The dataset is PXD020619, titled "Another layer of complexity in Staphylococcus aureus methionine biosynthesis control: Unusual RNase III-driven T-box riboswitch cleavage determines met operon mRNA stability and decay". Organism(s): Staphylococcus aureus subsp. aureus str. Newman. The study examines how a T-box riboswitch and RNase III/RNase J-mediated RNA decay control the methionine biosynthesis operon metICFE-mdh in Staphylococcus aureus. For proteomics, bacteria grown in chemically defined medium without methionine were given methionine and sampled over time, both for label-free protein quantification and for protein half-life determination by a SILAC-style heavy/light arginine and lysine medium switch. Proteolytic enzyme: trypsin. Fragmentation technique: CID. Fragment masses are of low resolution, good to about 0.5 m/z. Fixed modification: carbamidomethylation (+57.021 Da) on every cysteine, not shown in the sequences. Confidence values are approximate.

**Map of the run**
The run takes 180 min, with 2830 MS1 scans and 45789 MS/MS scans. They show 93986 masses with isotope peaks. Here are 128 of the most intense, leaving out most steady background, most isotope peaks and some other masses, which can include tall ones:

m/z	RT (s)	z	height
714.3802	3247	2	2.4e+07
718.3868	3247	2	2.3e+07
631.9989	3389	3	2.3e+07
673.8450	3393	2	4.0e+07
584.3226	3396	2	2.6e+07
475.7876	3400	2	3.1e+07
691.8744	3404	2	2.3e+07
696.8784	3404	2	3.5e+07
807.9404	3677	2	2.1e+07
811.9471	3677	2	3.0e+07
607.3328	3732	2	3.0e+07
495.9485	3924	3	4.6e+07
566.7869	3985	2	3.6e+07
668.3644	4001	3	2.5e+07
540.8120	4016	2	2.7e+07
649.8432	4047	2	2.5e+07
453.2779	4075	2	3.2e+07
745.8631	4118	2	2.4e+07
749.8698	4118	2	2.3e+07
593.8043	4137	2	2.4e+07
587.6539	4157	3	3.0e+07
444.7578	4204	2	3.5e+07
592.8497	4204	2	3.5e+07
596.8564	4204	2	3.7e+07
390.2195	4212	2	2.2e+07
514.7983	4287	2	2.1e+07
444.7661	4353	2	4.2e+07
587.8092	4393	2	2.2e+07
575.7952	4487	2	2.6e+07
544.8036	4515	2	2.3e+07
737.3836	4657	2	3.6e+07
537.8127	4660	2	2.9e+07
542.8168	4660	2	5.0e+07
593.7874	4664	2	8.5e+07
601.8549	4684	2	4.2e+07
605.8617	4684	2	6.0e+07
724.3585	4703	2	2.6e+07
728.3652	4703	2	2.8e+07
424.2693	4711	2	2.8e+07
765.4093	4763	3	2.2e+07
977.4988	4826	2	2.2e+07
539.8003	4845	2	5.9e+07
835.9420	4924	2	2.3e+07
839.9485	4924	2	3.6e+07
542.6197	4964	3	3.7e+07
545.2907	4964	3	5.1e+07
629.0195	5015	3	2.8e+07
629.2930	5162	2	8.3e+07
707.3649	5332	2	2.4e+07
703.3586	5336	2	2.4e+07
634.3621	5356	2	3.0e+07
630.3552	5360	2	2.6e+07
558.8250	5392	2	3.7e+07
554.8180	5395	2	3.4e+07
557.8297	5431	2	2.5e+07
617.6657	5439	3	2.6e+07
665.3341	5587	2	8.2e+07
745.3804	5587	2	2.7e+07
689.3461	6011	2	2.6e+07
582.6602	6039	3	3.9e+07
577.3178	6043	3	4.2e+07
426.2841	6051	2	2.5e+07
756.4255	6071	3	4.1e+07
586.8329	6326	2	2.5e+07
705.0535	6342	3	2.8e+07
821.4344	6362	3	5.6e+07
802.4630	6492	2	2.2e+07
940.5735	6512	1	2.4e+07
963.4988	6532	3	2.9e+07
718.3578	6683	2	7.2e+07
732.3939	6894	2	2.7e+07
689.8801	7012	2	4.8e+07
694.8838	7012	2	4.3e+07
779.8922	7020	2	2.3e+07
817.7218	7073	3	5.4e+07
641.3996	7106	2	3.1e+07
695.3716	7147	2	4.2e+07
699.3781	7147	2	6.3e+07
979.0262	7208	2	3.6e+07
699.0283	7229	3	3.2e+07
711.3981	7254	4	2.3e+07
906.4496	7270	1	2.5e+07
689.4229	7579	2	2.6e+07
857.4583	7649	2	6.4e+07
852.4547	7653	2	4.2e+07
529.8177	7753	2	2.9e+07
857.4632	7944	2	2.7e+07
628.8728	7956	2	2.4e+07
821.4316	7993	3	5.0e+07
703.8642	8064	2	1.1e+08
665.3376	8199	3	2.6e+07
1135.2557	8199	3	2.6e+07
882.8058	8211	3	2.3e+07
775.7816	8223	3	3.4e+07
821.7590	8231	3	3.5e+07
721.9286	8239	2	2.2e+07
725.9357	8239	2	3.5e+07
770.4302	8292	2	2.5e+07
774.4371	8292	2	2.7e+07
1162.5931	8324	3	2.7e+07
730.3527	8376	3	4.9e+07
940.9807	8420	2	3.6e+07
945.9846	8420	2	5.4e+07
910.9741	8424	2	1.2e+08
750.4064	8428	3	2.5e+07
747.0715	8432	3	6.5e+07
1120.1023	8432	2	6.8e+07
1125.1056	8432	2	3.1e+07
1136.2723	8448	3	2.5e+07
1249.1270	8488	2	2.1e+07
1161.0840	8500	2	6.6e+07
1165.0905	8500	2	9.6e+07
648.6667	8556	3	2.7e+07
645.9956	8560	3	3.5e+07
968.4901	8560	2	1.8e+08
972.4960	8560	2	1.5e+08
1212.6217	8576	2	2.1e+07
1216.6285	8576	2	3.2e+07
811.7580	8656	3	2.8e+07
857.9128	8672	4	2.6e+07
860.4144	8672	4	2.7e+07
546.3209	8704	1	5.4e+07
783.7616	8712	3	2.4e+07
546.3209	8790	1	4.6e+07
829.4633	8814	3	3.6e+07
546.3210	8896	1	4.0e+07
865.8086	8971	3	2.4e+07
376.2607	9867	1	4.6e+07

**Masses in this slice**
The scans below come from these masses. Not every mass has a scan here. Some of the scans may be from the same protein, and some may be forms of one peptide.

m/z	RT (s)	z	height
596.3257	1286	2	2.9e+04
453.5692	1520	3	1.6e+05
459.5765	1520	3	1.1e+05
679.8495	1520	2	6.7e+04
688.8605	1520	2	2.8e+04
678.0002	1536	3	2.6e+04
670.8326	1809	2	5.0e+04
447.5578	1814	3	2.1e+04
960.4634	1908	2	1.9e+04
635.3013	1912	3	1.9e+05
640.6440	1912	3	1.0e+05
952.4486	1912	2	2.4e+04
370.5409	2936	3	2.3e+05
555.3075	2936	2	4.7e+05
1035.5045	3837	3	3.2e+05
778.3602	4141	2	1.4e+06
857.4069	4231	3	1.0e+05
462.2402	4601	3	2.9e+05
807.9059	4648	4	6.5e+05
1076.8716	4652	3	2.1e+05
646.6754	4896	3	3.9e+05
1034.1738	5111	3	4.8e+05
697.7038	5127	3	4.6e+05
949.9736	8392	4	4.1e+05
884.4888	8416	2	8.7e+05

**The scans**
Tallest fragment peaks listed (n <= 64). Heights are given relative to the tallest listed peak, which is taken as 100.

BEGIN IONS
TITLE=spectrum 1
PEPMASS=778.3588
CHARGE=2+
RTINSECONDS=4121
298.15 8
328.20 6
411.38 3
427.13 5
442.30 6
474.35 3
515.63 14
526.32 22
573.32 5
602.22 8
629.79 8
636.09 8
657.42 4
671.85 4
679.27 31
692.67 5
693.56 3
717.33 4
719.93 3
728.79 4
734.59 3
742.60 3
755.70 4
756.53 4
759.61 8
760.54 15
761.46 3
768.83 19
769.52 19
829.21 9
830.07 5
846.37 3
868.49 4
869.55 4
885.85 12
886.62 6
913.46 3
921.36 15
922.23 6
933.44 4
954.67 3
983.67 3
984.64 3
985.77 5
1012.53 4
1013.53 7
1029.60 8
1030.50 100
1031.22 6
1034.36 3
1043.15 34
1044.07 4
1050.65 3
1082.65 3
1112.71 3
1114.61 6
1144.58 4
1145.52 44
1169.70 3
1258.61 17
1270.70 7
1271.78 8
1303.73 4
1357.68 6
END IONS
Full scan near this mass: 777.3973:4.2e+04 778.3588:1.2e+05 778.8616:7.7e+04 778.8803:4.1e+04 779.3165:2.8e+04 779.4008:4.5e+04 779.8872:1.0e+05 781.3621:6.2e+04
Proposed peptide: VVVLDPSEDCPCR[+10.0083] (99%)
Peaks accounted for:
298.15: b(3)
328.20: y(2)-17
411.38: b(4)
442.30: y(3)
515.63: y(8)^2
526.32: b(5)
573.32: y(9)^2
602.22: y(4)
629.79: y(10)^2
679.27: y(11)^2
717.33: y(5)
769.52: p-18^2
846.37: y(6)
933.44: y(7)
954.67: b(9)
1012.53: y(8)-18
1013.53: y(8)-17
1030.50: y(8)
1114.61: b(10)
1145.52: y(9)
1258.61: y(10)
1357.68: y(11)

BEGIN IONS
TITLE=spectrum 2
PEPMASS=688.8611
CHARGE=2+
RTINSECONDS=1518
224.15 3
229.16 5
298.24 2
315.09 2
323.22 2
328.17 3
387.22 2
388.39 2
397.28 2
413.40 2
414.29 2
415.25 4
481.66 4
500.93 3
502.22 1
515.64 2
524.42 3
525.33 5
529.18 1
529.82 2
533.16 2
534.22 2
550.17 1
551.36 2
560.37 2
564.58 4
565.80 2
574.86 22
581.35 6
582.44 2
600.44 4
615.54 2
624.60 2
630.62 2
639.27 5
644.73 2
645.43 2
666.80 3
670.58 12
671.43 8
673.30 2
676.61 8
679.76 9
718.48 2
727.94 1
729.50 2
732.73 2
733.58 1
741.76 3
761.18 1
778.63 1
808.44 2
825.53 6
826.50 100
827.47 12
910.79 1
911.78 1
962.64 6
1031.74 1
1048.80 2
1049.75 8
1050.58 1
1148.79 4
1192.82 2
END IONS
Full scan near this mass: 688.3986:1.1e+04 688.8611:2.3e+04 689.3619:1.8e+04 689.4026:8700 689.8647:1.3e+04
Proposed peptide: VEVSK[+8.0142]PESQAER[+10.0083] (99%)
Peaks accounted for:
229.16: b(2)
328.17: b(3)
415.25: b(4)
525.33: y(9)^2
574.86: y(10)^2
600.44: y(5)
679.76: p-18^2
808.44: y(7)-18
826.50: y(7)
827.47: y(7) iso1
962.64: y(8)
1049.75: y(9)
1050.58: y(9) iso1
1148.79: y(10)

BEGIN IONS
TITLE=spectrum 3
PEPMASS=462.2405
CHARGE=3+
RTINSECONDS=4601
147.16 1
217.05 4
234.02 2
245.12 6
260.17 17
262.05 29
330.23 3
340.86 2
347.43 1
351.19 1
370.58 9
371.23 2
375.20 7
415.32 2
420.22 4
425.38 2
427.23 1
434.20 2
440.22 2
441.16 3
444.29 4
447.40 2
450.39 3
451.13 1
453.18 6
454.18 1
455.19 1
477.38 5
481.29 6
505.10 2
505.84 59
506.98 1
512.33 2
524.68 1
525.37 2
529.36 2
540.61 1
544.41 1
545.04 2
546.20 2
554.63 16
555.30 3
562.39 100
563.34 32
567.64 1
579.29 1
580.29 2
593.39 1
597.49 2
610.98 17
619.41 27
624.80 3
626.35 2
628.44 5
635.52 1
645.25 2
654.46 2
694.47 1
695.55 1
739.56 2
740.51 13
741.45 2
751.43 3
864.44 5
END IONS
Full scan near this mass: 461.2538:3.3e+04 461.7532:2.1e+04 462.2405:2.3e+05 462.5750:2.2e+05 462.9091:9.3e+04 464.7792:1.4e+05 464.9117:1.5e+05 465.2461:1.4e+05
Proposed peptide: FNIGNVPMHDIK (99%)
Peaks accounted for:
245.12: b(2)-17
260.17: y(2)
262.05: b(2)
370.58: y(6)^2
420.22: y(7)^2
477.38: y(8)^2
505.84: y(9)^2 or b(9)^2
512.33: y(4)
554.63: b(10)-18^2 or b(10)-17^2
562.39: y(10)^2
610.98: b(11)-18^2 or y(11)-17^2
619.41: y(11)^2
740.51: y(6)
741.45: y(6) iso1

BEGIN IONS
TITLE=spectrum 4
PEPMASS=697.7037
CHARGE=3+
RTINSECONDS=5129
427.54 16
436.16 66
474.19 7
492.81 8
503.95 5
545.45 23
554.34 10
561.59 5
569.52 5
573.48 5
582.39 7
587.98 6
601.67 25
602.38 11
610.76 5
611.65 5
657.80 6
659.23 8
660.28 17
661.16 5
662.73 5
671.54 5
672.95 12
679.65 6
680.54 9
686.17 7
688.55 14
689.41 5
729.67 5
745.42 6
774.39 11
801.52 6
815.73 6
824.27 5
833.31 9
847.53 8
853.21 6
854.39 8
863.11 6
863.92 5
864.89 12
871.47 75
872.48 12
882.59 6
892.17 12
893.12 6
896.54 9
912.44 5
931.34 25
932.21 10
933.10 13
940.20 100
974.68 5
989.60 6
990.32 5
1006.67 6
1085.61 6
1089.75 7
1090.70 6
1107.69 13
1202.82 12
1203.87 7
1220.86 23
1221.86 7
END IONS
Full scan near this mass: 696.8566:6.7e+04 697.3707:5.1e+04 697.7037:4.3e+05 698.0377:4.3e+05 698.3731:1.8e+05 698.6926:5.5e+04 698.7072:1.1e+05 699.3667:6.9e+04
Proposed peptide: IVDVEIHTVTLPNGETSTR[+10.0083] (99%)
Peaks accounted for:
427.54: b(4) or y(8)-18^2
436.16: y(8)^2
474.19: y(4)
492.81: y(9)^2
503.95: b(9)^2
545.45: b(10)-18^2
554.34: b(10)^2
660.28: y(6) or y(18)^3
774.39: y(7)
833.31: y(15)^2
871.47: y(8)
872.48: y(8) iso1
882.59: y(16)^2
940.20: y(17)^2
989.60: y(18)^2
1006.67: b(9)
1085.61: y(10)
1107.69: b(10)
1202.82: b(11)-18
1203.87: b(11)-18 iso1
1220.86: b(11)
1221.86: b(11) iso1

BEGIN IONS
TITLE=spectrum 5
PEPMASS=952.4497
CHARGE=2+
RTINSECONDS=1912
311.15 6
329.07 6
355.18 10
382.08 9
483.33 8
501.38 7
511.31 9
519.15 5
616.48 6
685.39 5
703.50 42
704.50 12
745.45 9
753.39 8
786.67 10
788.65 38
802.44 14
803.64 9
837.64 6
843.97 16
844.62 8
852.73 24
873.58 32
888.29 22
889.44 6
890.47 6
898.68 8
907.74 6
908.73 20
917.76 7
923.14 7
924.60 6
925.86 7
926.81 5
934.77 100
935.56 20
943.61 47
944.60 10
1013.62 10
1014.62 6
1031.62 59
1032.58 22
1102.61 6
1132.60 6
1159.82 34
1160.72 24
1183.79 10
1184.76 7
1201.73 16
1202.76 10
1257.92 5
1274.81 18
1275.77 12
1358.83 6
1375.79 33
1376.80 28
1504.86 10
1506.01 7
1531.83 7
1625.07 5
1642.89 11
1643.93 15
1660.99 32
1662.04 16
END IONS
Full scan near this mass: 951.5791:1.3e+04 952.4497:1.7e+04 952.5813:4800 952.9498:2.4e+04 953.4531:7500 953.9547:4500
Proposed peptide: EAQAETDKSAAVSNEEPK (99%)
Peaks accounted for:
311.15: b(3)-18
501.38: a(5)
511.31: b(5)-18
616.48: y(5)
685.39: y(6)-18
703.50: y(6)
704.50: y(6) iso1
745.45: b(7)
788.65: y(15)^2
802.44: y(7)
803.64: y(7) iso1
852.73: y(16)^2
873.58: y(8) or b(8)
888.29: y(17)^2
943.61: p-18^2
944.60: y(9)
1013.62: b(10)-18 or y(10)-18
1031.62: y(10)
1032.58: y(10) iso1
1102.61: b(11)
1159.82: y(11)
1160.72: y(11) iso1
1183.79: b(12)-18
1201.73: b(12)
1202.76: b(12) iso1
1274.81: y(12)
1275.77: y(12) iso1
1358.83: y(13)-17
1375.79: y(13)
1376.80: y(13) iso1
1504.86: y(14)
1506.01: y(14) iso1
1531.83: b(15)
1642.89: b(16)-18
1643.93: b(16)-17
1660.99: b(16)
1662.04: b(16) iso1

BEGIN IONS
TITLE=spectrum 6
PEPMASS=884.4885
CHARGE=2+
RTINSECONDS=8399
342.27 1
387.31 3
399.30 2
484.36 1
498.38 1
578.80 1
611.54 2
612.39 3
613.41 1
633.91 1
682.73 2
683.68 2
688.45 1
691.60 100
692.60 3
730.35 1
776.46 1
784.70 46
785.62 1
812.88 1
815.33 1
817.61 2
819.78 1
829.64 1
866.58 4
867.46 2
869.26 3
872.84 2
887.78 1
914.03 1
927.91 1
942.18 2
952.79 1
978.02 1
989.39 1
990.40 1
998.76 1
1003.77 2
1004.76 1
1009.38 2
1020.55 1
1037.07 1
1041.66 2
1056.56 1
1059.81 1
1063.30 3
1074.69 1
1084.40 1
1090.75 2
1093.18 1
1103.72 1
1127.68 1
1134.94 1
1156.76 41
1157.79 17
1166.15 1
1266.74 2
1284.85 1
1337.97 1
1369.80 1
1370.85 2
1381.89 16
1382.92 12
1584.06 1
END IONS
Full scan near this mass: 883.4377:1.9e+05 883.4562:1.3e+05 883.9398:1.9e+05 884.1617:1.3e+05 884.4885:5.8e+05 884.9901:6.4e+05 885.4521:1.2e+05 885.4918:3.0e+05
Proposed peptide: SLWPQPGDYLLVTLR[+10.0083] (99%)
Peaks accounted for:
387.31: b(3)
399.30: y(3)
611.54: y(5)
612.39: b(5)
613.41: b(5) iso1
691.60: y(12)^2
784.70: y(13)^2
1156.76: y(10)
1157.79: y(10) iso1
1381.89: y(12)
1382.92: y(12) iso1

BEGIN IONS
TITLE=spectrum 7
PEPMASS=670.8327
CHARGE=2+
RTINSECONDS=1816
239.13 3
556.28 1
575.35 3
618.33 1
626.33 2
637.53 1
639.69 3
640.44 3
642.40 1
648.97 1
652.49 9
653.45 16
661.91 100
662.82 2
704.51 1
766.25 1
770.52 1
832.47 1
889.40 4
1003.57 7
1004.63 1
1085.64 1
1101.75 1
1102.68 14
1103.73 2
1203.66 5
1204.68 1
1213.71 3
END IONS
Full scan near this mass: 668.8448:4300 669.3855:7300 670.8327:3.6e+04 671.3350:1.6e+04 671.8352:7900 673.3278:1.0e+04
Proposed peptide: HTVNGQENLYR[+10.0083] (99%)
Peaks accounted for:
239.13: b(2)
575.35: y(4)
661.91: p-18^2
889.40: y(7)
1003.57: y(8)
1004.63: y(8) iso1
1102.68: y(9)
1103.73: y(9) iso1
1203.66: y(10)
1204.68: y(10) iso1

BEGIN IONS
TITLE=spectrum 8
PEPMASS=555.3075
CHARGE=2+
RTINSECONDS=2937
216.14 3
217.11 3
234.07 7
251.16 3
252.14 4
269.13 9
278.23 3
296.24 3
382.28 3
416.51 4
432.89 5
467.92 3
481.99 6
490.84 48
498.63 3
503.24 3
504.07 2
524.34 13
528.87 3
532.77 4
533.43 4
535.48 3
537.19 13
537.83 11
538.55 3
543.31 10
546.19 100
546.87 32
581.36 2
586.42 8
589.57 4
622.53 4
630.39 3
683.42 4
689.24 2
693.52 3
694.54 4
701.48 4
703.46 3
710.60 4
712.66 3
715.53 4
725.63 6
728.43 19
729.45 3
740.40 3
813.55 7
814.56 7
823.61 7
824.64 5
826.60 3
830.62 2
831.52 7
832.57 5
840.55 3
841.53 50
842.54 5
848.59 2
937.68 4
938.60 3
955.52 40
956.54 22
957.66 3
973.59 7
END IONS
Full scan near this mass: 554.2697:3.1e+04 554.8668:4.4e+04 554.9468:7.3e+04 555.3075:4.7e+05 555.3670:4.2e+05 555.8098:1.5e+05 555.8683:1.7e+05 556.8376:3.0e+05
Proposed peptide: ER[+10.0083]VEGFLNK[+8.0142] (99%)
Peaks accounted for:
269.13: y(2)
278.23: b(2)-18
296.24: b(2)
382.28: y(3)
490.84: y(8)^2
524.34: b(4)
546.19: p-18^2
581.36: b(5)
586.42: y(5)
715.53: y(6)
728.43: b(6)
729.45: b(6) iso1
813.55: a(7)
814.56: y(7)
841.53: b(7)
842.54: b(7) iso1
955.52: b(8)
956.54: b(8) iso1

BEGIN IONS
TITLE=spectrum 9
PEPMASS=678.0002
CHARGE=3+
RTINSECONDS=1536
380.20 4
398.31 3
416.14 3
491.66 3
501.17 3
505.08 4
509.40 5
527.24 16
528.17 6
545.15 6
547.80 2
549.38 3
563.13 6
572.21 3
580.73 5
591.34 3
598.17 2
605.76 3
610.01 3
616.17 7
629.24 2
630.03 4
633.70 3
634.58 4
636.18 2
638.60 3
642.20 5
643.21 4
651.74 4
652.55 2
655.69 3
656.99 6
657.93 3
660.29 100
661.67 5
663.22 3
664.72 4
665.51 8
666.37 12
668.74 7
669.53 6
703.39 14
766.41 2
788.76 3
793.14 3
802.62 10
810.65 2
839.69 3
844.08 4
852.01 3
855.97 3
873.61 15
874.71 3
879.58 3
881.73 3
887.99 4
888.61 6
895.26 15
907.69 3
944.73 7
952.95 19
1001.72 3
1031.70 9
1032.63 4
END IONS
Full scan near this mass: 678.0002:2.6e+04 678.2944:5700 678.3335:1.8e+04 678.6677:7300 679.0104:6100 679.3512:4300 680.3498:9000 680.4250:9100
Relative to scan 5, the neutral mass is about 128.09 Da heavier. Recurring here: that scan's y(6), y(7), y(9) and y(10).
Proposed peptide: KEAQAETDKSAAVSNEEPK (99%)
Peaks accounted for:
703.39: y(6)
802.62: y(7)
873.61: y(8) or b(8)
895.26: b(17)^2
944.73: y(9)
1001.72: b(9)
1031.70: y(10)
1032.63: y(10) iso1

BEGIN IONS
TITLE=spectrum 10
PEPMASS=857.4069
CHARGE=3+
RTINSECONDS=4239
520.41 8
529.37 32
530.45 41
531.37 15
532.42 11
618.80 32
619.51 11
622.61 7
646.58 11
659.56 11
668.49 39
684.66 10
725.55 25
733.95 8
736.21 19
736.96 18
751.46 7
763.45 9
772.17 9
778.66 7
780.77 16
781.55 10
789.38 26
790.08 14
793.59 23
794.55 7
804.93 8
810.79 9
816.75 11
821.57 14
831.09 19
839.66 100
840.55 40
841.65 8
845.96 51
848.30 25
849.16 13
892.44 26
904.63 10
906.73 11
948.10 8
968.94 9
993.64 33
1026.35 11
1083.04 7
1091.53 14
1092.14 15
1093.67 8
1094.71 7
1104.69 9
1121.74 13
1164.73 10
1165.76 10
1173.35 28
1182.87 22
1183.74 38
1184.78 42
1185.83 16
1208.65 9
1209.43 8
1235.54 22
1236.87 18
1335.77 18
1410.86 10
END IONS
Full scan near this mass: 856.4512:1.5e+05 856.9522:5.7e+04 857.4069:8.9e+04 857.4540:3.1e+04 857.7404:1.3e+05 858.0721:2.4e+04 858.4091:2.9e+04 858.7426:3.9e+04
Proposed peptide: K[+8.0142]MGHMTVLTNDVNQTEQDMYAK[+8.0142] (99%)
Peaks accounted for:
520.41: y(4)
684.66: b(18)^3
725.55: y(12)^2 or b(13)^2
763.45: y(6)
789.38: b(14)^2
793.59: b(7)
794.55: b(7) iso1
831.09: b(15)-18^2
892.44: y(7)
904.63: b(16)^2
906.73: b(8)
968.94: b(17)^2
993.64: y(8)
1026.35: b(18)^2
1091.53: b(19)^2
1093.67: a(10)
1104.69: b(10)-17 or y(9)-17
1121.74: b(10) or y(9)
1173.35: b(20)^2
1208.65: b(21)^2 or y(21)-18^2
1235.54: y(10)
1236.87: b(11)
1335.77: b(12)

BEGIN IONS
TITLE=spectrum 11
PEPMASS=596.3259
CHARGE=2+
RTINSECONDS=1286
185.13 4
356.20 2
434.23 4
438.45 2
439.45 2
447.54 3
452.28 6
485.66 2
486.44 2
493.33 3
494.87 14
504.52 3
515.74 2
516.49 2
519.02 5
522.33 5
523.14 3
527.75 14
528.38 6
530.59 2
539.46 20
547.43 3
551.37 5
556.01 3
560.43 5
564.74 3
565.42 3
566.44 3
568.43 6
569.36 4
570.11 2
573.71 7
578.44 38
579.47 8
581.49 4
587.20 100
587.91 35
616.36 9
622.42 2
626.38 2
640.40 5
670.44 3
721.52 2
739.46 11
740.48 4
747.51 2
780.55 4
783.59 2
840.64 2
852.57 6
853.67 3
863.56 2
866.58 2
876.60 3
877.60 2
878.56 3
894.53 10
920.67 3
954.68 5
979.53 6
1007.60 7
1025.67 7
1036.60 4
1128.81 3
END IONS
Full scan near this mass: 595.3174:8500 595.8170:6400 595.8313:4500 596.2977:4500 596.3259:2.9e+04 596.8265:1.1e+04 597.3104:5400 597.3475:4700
Proposed peptide: R[+10.0083]ANGLSGNNIR[+10.0083] (99%)
Peaks accounted for:
185.13: y(1)
522.33: b(5)
565.42: y(5)-18
587.20: p-18^2
670.44: y(6)
780.55: b(8)
783.59: y(7)
876.60: b(9)-18
894.53: b(9)
1025.67: y(10)

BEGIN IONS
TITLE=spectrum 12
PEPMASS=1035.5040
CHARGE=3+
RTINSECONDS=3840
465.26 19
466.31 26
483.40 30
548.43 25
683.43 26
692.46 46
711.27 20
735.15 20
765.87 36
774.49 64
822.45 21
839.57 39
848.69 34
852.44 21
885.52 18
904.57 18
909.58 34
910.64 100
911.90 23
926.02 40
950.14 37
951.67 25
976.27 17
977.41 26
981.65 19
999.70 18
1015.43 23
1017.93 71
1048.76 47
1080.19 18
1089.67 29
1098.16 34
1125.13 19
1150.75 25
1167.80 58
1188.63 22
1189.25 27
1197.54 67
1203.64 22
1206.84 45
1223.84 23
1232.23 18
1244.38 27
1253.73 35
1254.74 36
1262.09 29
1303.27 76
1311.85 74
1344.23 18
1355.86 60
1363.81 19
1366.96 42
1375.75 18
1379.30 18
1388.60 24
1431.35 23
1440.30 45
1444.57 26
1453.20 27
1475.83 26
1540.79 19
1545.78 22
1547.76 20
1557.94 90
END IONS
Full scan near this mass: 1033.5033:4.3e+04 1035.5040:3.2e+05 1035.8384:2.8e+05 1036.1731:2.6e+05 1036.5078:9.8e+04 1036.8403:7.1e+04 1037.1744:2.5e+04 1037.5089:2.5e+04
Proposed peptide: AQQAAIK[+8.0142]EEASANNLSDTSQEAQEVQEAK[+8.0142] (99%)
Peaks accounted for:
483.40: y(4)
774.49: b(15)^2
839.57: y(7)
848.69: b(8)
910.64: y(8)
926.02: b(18)^2
950.14: y(17)^2
1048.76: b(10)
1098.16: b(21)^2
1150.75: y(10)-17
1167.80: y(10)
1197.54: b(23)^2
1206.84: b(12)
1254.74: y(11)
1262.09: y(23)^2 or b(24)^2
1311.85: b(25)^2
1355.86: y(12)
1366.96: b(26)-18^2
1375.75: b(26)^2
1431.35: b(27)-18^2
1440.30: b(27)^2
1444.57: y(27)-18^2
1475.83: b(28)^2
1557.94: y(14)

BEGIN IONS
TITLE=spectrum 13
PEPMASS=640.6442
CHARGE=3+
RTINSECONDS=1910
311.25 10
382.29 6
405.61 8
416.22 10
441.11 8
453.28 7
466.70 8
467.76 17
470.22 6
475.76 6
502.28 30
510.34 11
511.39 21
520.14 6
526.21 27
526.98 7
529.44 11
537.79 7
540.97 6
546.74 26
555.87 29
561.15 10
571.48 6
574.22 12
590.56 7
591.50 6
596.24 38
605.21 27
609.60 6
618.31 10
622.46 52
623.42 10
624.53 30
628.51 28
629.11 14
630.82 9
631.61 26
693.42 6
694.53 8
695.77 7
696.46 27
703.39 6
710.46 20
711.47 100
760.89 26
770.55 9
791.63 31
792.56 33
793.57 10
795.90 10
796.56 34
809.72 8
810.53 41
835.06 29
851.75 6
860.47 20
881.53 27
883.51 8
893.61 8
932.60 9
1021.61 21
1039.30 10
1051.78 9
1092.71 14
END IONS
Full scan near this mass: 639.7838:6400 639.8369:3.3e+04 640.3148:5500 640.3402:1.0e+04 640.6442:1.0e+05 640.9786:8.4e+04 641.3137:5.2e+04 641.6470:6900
Proposed peptide: EAQAETDK[+8.0142]SAAVSNEEPK[+8.0142] (99%)
Peaks accounted for:
311.25: b(3)-18
382.29: b(4)-18
510.34: y(4)
529.44: b(5)
555.87: b(11)^2
574.22: y(16)^3
624.53: y(5)
693.42: y(6)-18
696.46: y(13)^2
711.47: y(6)
760.89: y(14)^2
770.55: b(15)^2
796.56: y(15)^2
810.53: y(7)
835.06: b(16)^2
860.47: y(16)^2
881.53: y(8) or b(8)
883.51: b(17)^2
1021.61: b(10)-18 or y(10)-18

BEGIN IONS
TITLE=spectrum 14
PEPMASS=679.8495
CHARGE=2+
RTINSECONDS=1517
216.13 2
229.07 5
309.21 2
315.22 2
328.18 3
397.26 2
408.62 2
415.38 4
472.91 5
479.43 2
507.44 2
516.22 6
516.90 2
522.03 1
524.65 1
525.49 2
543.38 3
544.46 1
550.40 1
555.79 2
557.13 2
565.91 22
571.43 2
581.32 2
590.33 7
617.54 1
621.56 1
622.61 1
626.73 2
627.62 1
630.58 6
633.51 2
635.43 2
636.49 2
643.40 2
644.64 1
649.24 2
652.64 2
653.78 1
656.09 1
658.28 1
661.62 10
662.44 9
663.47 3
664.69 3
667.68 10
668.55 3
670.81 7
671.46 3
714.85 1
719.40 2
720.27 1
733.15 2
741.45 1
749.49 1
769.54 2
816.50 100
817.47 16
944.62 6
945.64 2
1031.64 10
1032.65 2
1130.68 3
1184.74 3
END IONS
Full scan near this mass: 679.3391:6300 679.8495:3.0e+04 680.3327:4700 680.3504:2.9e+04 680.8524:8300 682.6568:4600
Compared with scan 2, the neutral mass is about 18.02 Da lighter. The peaks in common include scan 2's b(2), b(3) and b(4). Shifted by that mass, divided by the ion's charge: scan 2's y(8) to 944.62, y(9) to 1031.64, y(10) to 1130.68, y(10)^2 to 565.91.
Proposed peptide: VEVSKPESQAER (99%)
Peaks accounted for:
229.07: b(2)
328.18: b(3)
397.26: b(4)-18
415.38: b(4)
472.91: y(8)^2
507.44: y(9)-18^2
543.38: b(5)
544.46: b(5) iso1
565.91: y(10)^2
590.33: y(5)
630.58: y(11)^2
816.50: y(7)
817.47: y(7) iso1
944.62: y(8)
945.64: y(8) iso1
1031.64: y(9)
1032.65: y(9) iso1
1130.68: y(10)
1184.74: b(11)

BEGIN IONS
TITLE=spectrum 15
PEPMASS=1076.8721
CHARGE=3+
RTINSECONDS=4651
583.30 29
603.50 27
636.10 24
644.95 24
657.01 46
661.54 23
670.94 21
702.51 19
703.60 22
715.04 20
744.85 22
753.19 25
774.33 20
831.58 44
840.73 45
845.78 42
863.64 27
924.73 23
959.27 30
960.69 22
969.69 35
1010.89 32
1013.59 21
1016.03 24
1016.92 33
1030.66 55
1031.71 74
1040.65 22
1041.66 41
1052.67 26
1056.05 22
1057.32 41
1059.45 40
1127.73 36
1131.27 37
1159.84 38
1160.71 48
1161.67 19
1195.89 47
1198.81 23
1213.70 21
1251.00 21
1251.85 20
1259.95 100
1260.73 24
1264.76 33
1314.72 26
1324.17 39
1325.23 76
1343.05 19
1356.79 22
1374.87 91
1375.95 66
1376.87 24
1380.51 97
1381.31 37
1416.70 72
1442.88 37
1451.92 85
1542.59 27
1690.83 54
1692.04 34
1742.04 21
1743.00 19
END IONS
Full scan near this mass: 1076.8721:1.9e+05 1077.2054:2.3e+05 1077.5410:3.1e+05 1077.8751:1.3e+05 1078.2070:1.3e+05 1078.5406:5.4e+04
Proposed peptide: AQQAAIKEEASANNLSDISQEAQEVQEAKK (99%)
Peaks accounted for:
603.50: y(5)
657.01: b(13)^2
702.51: y(6)
831.58: y(7)
845.78: y(15)^2
959.27: y(17)^2
969.69: b(9)
1010.89: y(28)^3
1013.59: y(9)-17
1016.03: y(18)^2
1030.66: y(9)
1040.65: b(10)
1127.73: b(11)
1159.84: y(10)
1198.81: b(12)
1259.95: y(23)^2
1356.79: y(12)-18
1374.87: y(12)
1375.95: y(12) iso1
1380.51: y(25)^2
1742.04: b(17)
1743.00: b(17) iso1

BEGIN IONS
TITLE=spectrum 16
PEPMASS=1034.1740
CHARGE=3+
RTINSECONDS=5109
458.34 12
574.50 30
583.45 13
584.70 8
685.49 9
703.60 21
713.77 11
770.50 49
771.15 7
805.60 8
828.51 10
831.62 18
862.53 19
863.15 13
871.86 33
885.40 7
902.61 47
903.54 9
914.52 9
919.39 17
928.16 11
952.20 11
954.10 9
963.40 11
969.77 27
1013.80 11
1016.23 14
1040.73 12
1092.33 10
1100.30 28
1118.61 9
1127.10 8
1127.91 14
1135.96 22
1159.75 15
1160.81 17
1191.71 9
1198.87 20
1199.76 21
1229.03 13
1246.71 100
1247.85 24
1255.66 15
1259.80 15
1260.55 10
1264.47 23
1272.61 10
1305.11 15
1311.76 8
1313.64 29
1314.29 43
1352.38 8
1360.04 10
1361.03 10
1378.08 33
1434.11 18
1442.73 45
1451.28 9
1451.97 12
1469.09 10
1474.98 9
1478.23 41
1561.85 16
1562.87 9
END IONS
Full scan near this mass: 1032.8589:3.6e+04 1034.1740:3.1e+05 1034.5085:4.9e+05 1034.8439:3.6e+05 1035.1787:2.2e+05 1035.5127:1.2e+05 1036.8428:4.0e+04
Relative to scan 15, this peptide measures about 128.09 Da lighter. Recurring here: scan 15's b(9), b(10) and b(12). Moved by the same mass, divided by the ion's charge: scan 15's y(6) to 574.50 (y(5) here), y(7) to 703.60 (y(6) here), y(9) to 902.61 (y(8) here), y(12) to 1246.71 (y(11) here), y(18)^2 to 952.20 (y(17)^2 here).
Proposed peptide: AQQAAIKEEASANNLSDISQEAQEVQEAK (99%)
Peaks accounted for:
574.50: y(5)
583.45: b(6)
685.49: y(6)-18
703.60: y(6)
770.50: b(15)^2
831.62: y(7)
871.86: b(17)^2
902.61: y(8)
903.54: y(8) iso1
928.16: b(18)^2
952.20: y(17)^2
969.77: b(9)
1040.73: b(10)
1100.30: b(21)^2
1135.96: b(22)^2
1159.75: y(10)
1198.87: b(12)
1199.76: b(23)^2
1246.71: y(11)
1247.85: y(11) iso1
1259.80: y(23)^2
1264.47: b(24)^2
1378.08: b(26)^2
1451.28: y(27)^2
1469.09: b(28)-18^2
1474.98: y(13)
1561.85: y(14)
1562.87: y(14) iso1

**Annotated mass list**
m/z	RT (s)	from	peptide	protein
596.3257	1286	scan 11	R[+10.0083]ANGLSGNNIR[+10.0083]	ebpS
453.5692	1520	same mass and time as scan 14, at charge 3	VEVSKPESQAER	Uncharacterized protein (A0A0H3KH29)
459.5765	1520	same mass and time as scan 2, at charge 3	VEVSK[+8.0142]PESQAER[+10.0083]	Uncharacterized protein (A0A0H3KH29)
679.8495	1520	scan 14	VEVSKPESQAER	Uncharacterized protein (A0A0H3KH29)
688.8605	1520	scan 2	VEVSK[+8.0142]PESQAER[+10.0083]	Uncharacterized protein (A0A0H3KH29)
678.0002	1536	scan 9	KEAQAETDKSAAVSNEEPK	Uncharacterized protein (A0A0H3KH29)
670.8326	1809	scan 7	HTVNGQENLYR[+10.0083]	ebpS
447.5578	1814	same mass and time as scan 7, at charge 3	HTVNGQENLYR[+10.0083]	ebpS
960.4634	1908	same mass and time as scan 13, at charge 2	EAQAETDK[+8.0142]SAAVSNEEPK[+8.0142]	Uncharacterized protein (A0A0H3KH29)
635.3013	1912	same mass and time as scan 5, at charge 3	EAQAETDKSAAVSNEEPK	Uncharacterized protein (A0A0H3KH29)
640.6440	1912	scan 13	EAQAETDK[+8.0142]SAAVSNEEPK[+8.0142]	Uncharacterized protein (A0A0H3KH29)
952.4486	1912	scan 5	EAQAETDKSAAVSNEEPK	Uncharacterized protein (A0A0H3KH29)
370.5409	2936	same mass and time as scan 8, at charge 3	ER[+10.0083]VEGFLNK[+8.0142]	Uncharacterized protein (A0A0H3KH29)
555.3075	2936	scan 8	ER[+10.0083]VEGFLNK[+8.0142]	Uncharacterized protein (A0A0H3KH29)
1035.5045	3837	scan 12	AQQAAIK[+8.0142]EEASANNLSDTSQEAQEVQEAK[+8.0142]	Uncharacterized protein (A0A0H3KH29)
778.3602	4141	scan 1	VVVLDPSEDCPCR[+10.0083]	purK
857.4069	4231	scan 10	K[+8.0142]MGHMTVLTNDVNQTEQDMYAK[+8.0142]	purK
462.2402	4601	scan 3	FNIGNVPMHDIK	YokE-like PH domain-containing protein (A0A0H3KIA8)
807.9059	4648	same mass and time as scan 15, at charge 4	AQQAAIKEEASANNLSDISQEAQEVQEAKK	Uncharacterized protein (A0A0H3KH29)
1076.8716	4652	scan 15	AQQAAIKEEASANNLSDISQEAQEVQEAKK	Uncharacterized protein (A0A0H3KH29)
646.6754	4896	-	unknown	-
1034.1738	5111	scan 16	AQQAAIKEEASANNLSDISQEAQEVQEAK	Uncharacterized protein (A0A0H3KH29)
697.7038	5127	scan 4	IVDVEIHTVTLPNGETSTR[+10.0083]	ADP-ribose pyrophosphatase (A0A0H3K893)
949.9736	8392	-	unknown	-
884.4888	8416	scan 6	SLWPQPGDYLLVTLR[+10.0083]	a variant or close relative of cvfB

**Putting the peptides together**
- Scans 1 and 10: 2 peptides of N5-carboxyaminoimidazole ribonucleotide synthase (purK, Q99V32). These scans cover residues 35-47 and 348-369 of its 374 residues.
- Scans 2, 5, 8, 9, 12, 13, 14, 15 and 16: 7 peptides of Uncharacterized protein (NWMN_1631, A0A0H3KH29). These scans cover residues 84-92, 184-202, 208-236, 261-290 and 310-321 of its 505 residues.
- Scans 7 and 11: 2 peptides of Elastin-binding protein EbpS (ebpS, A6QH29). These scans cover residues 439-449 and 468-478 of its 486 residues.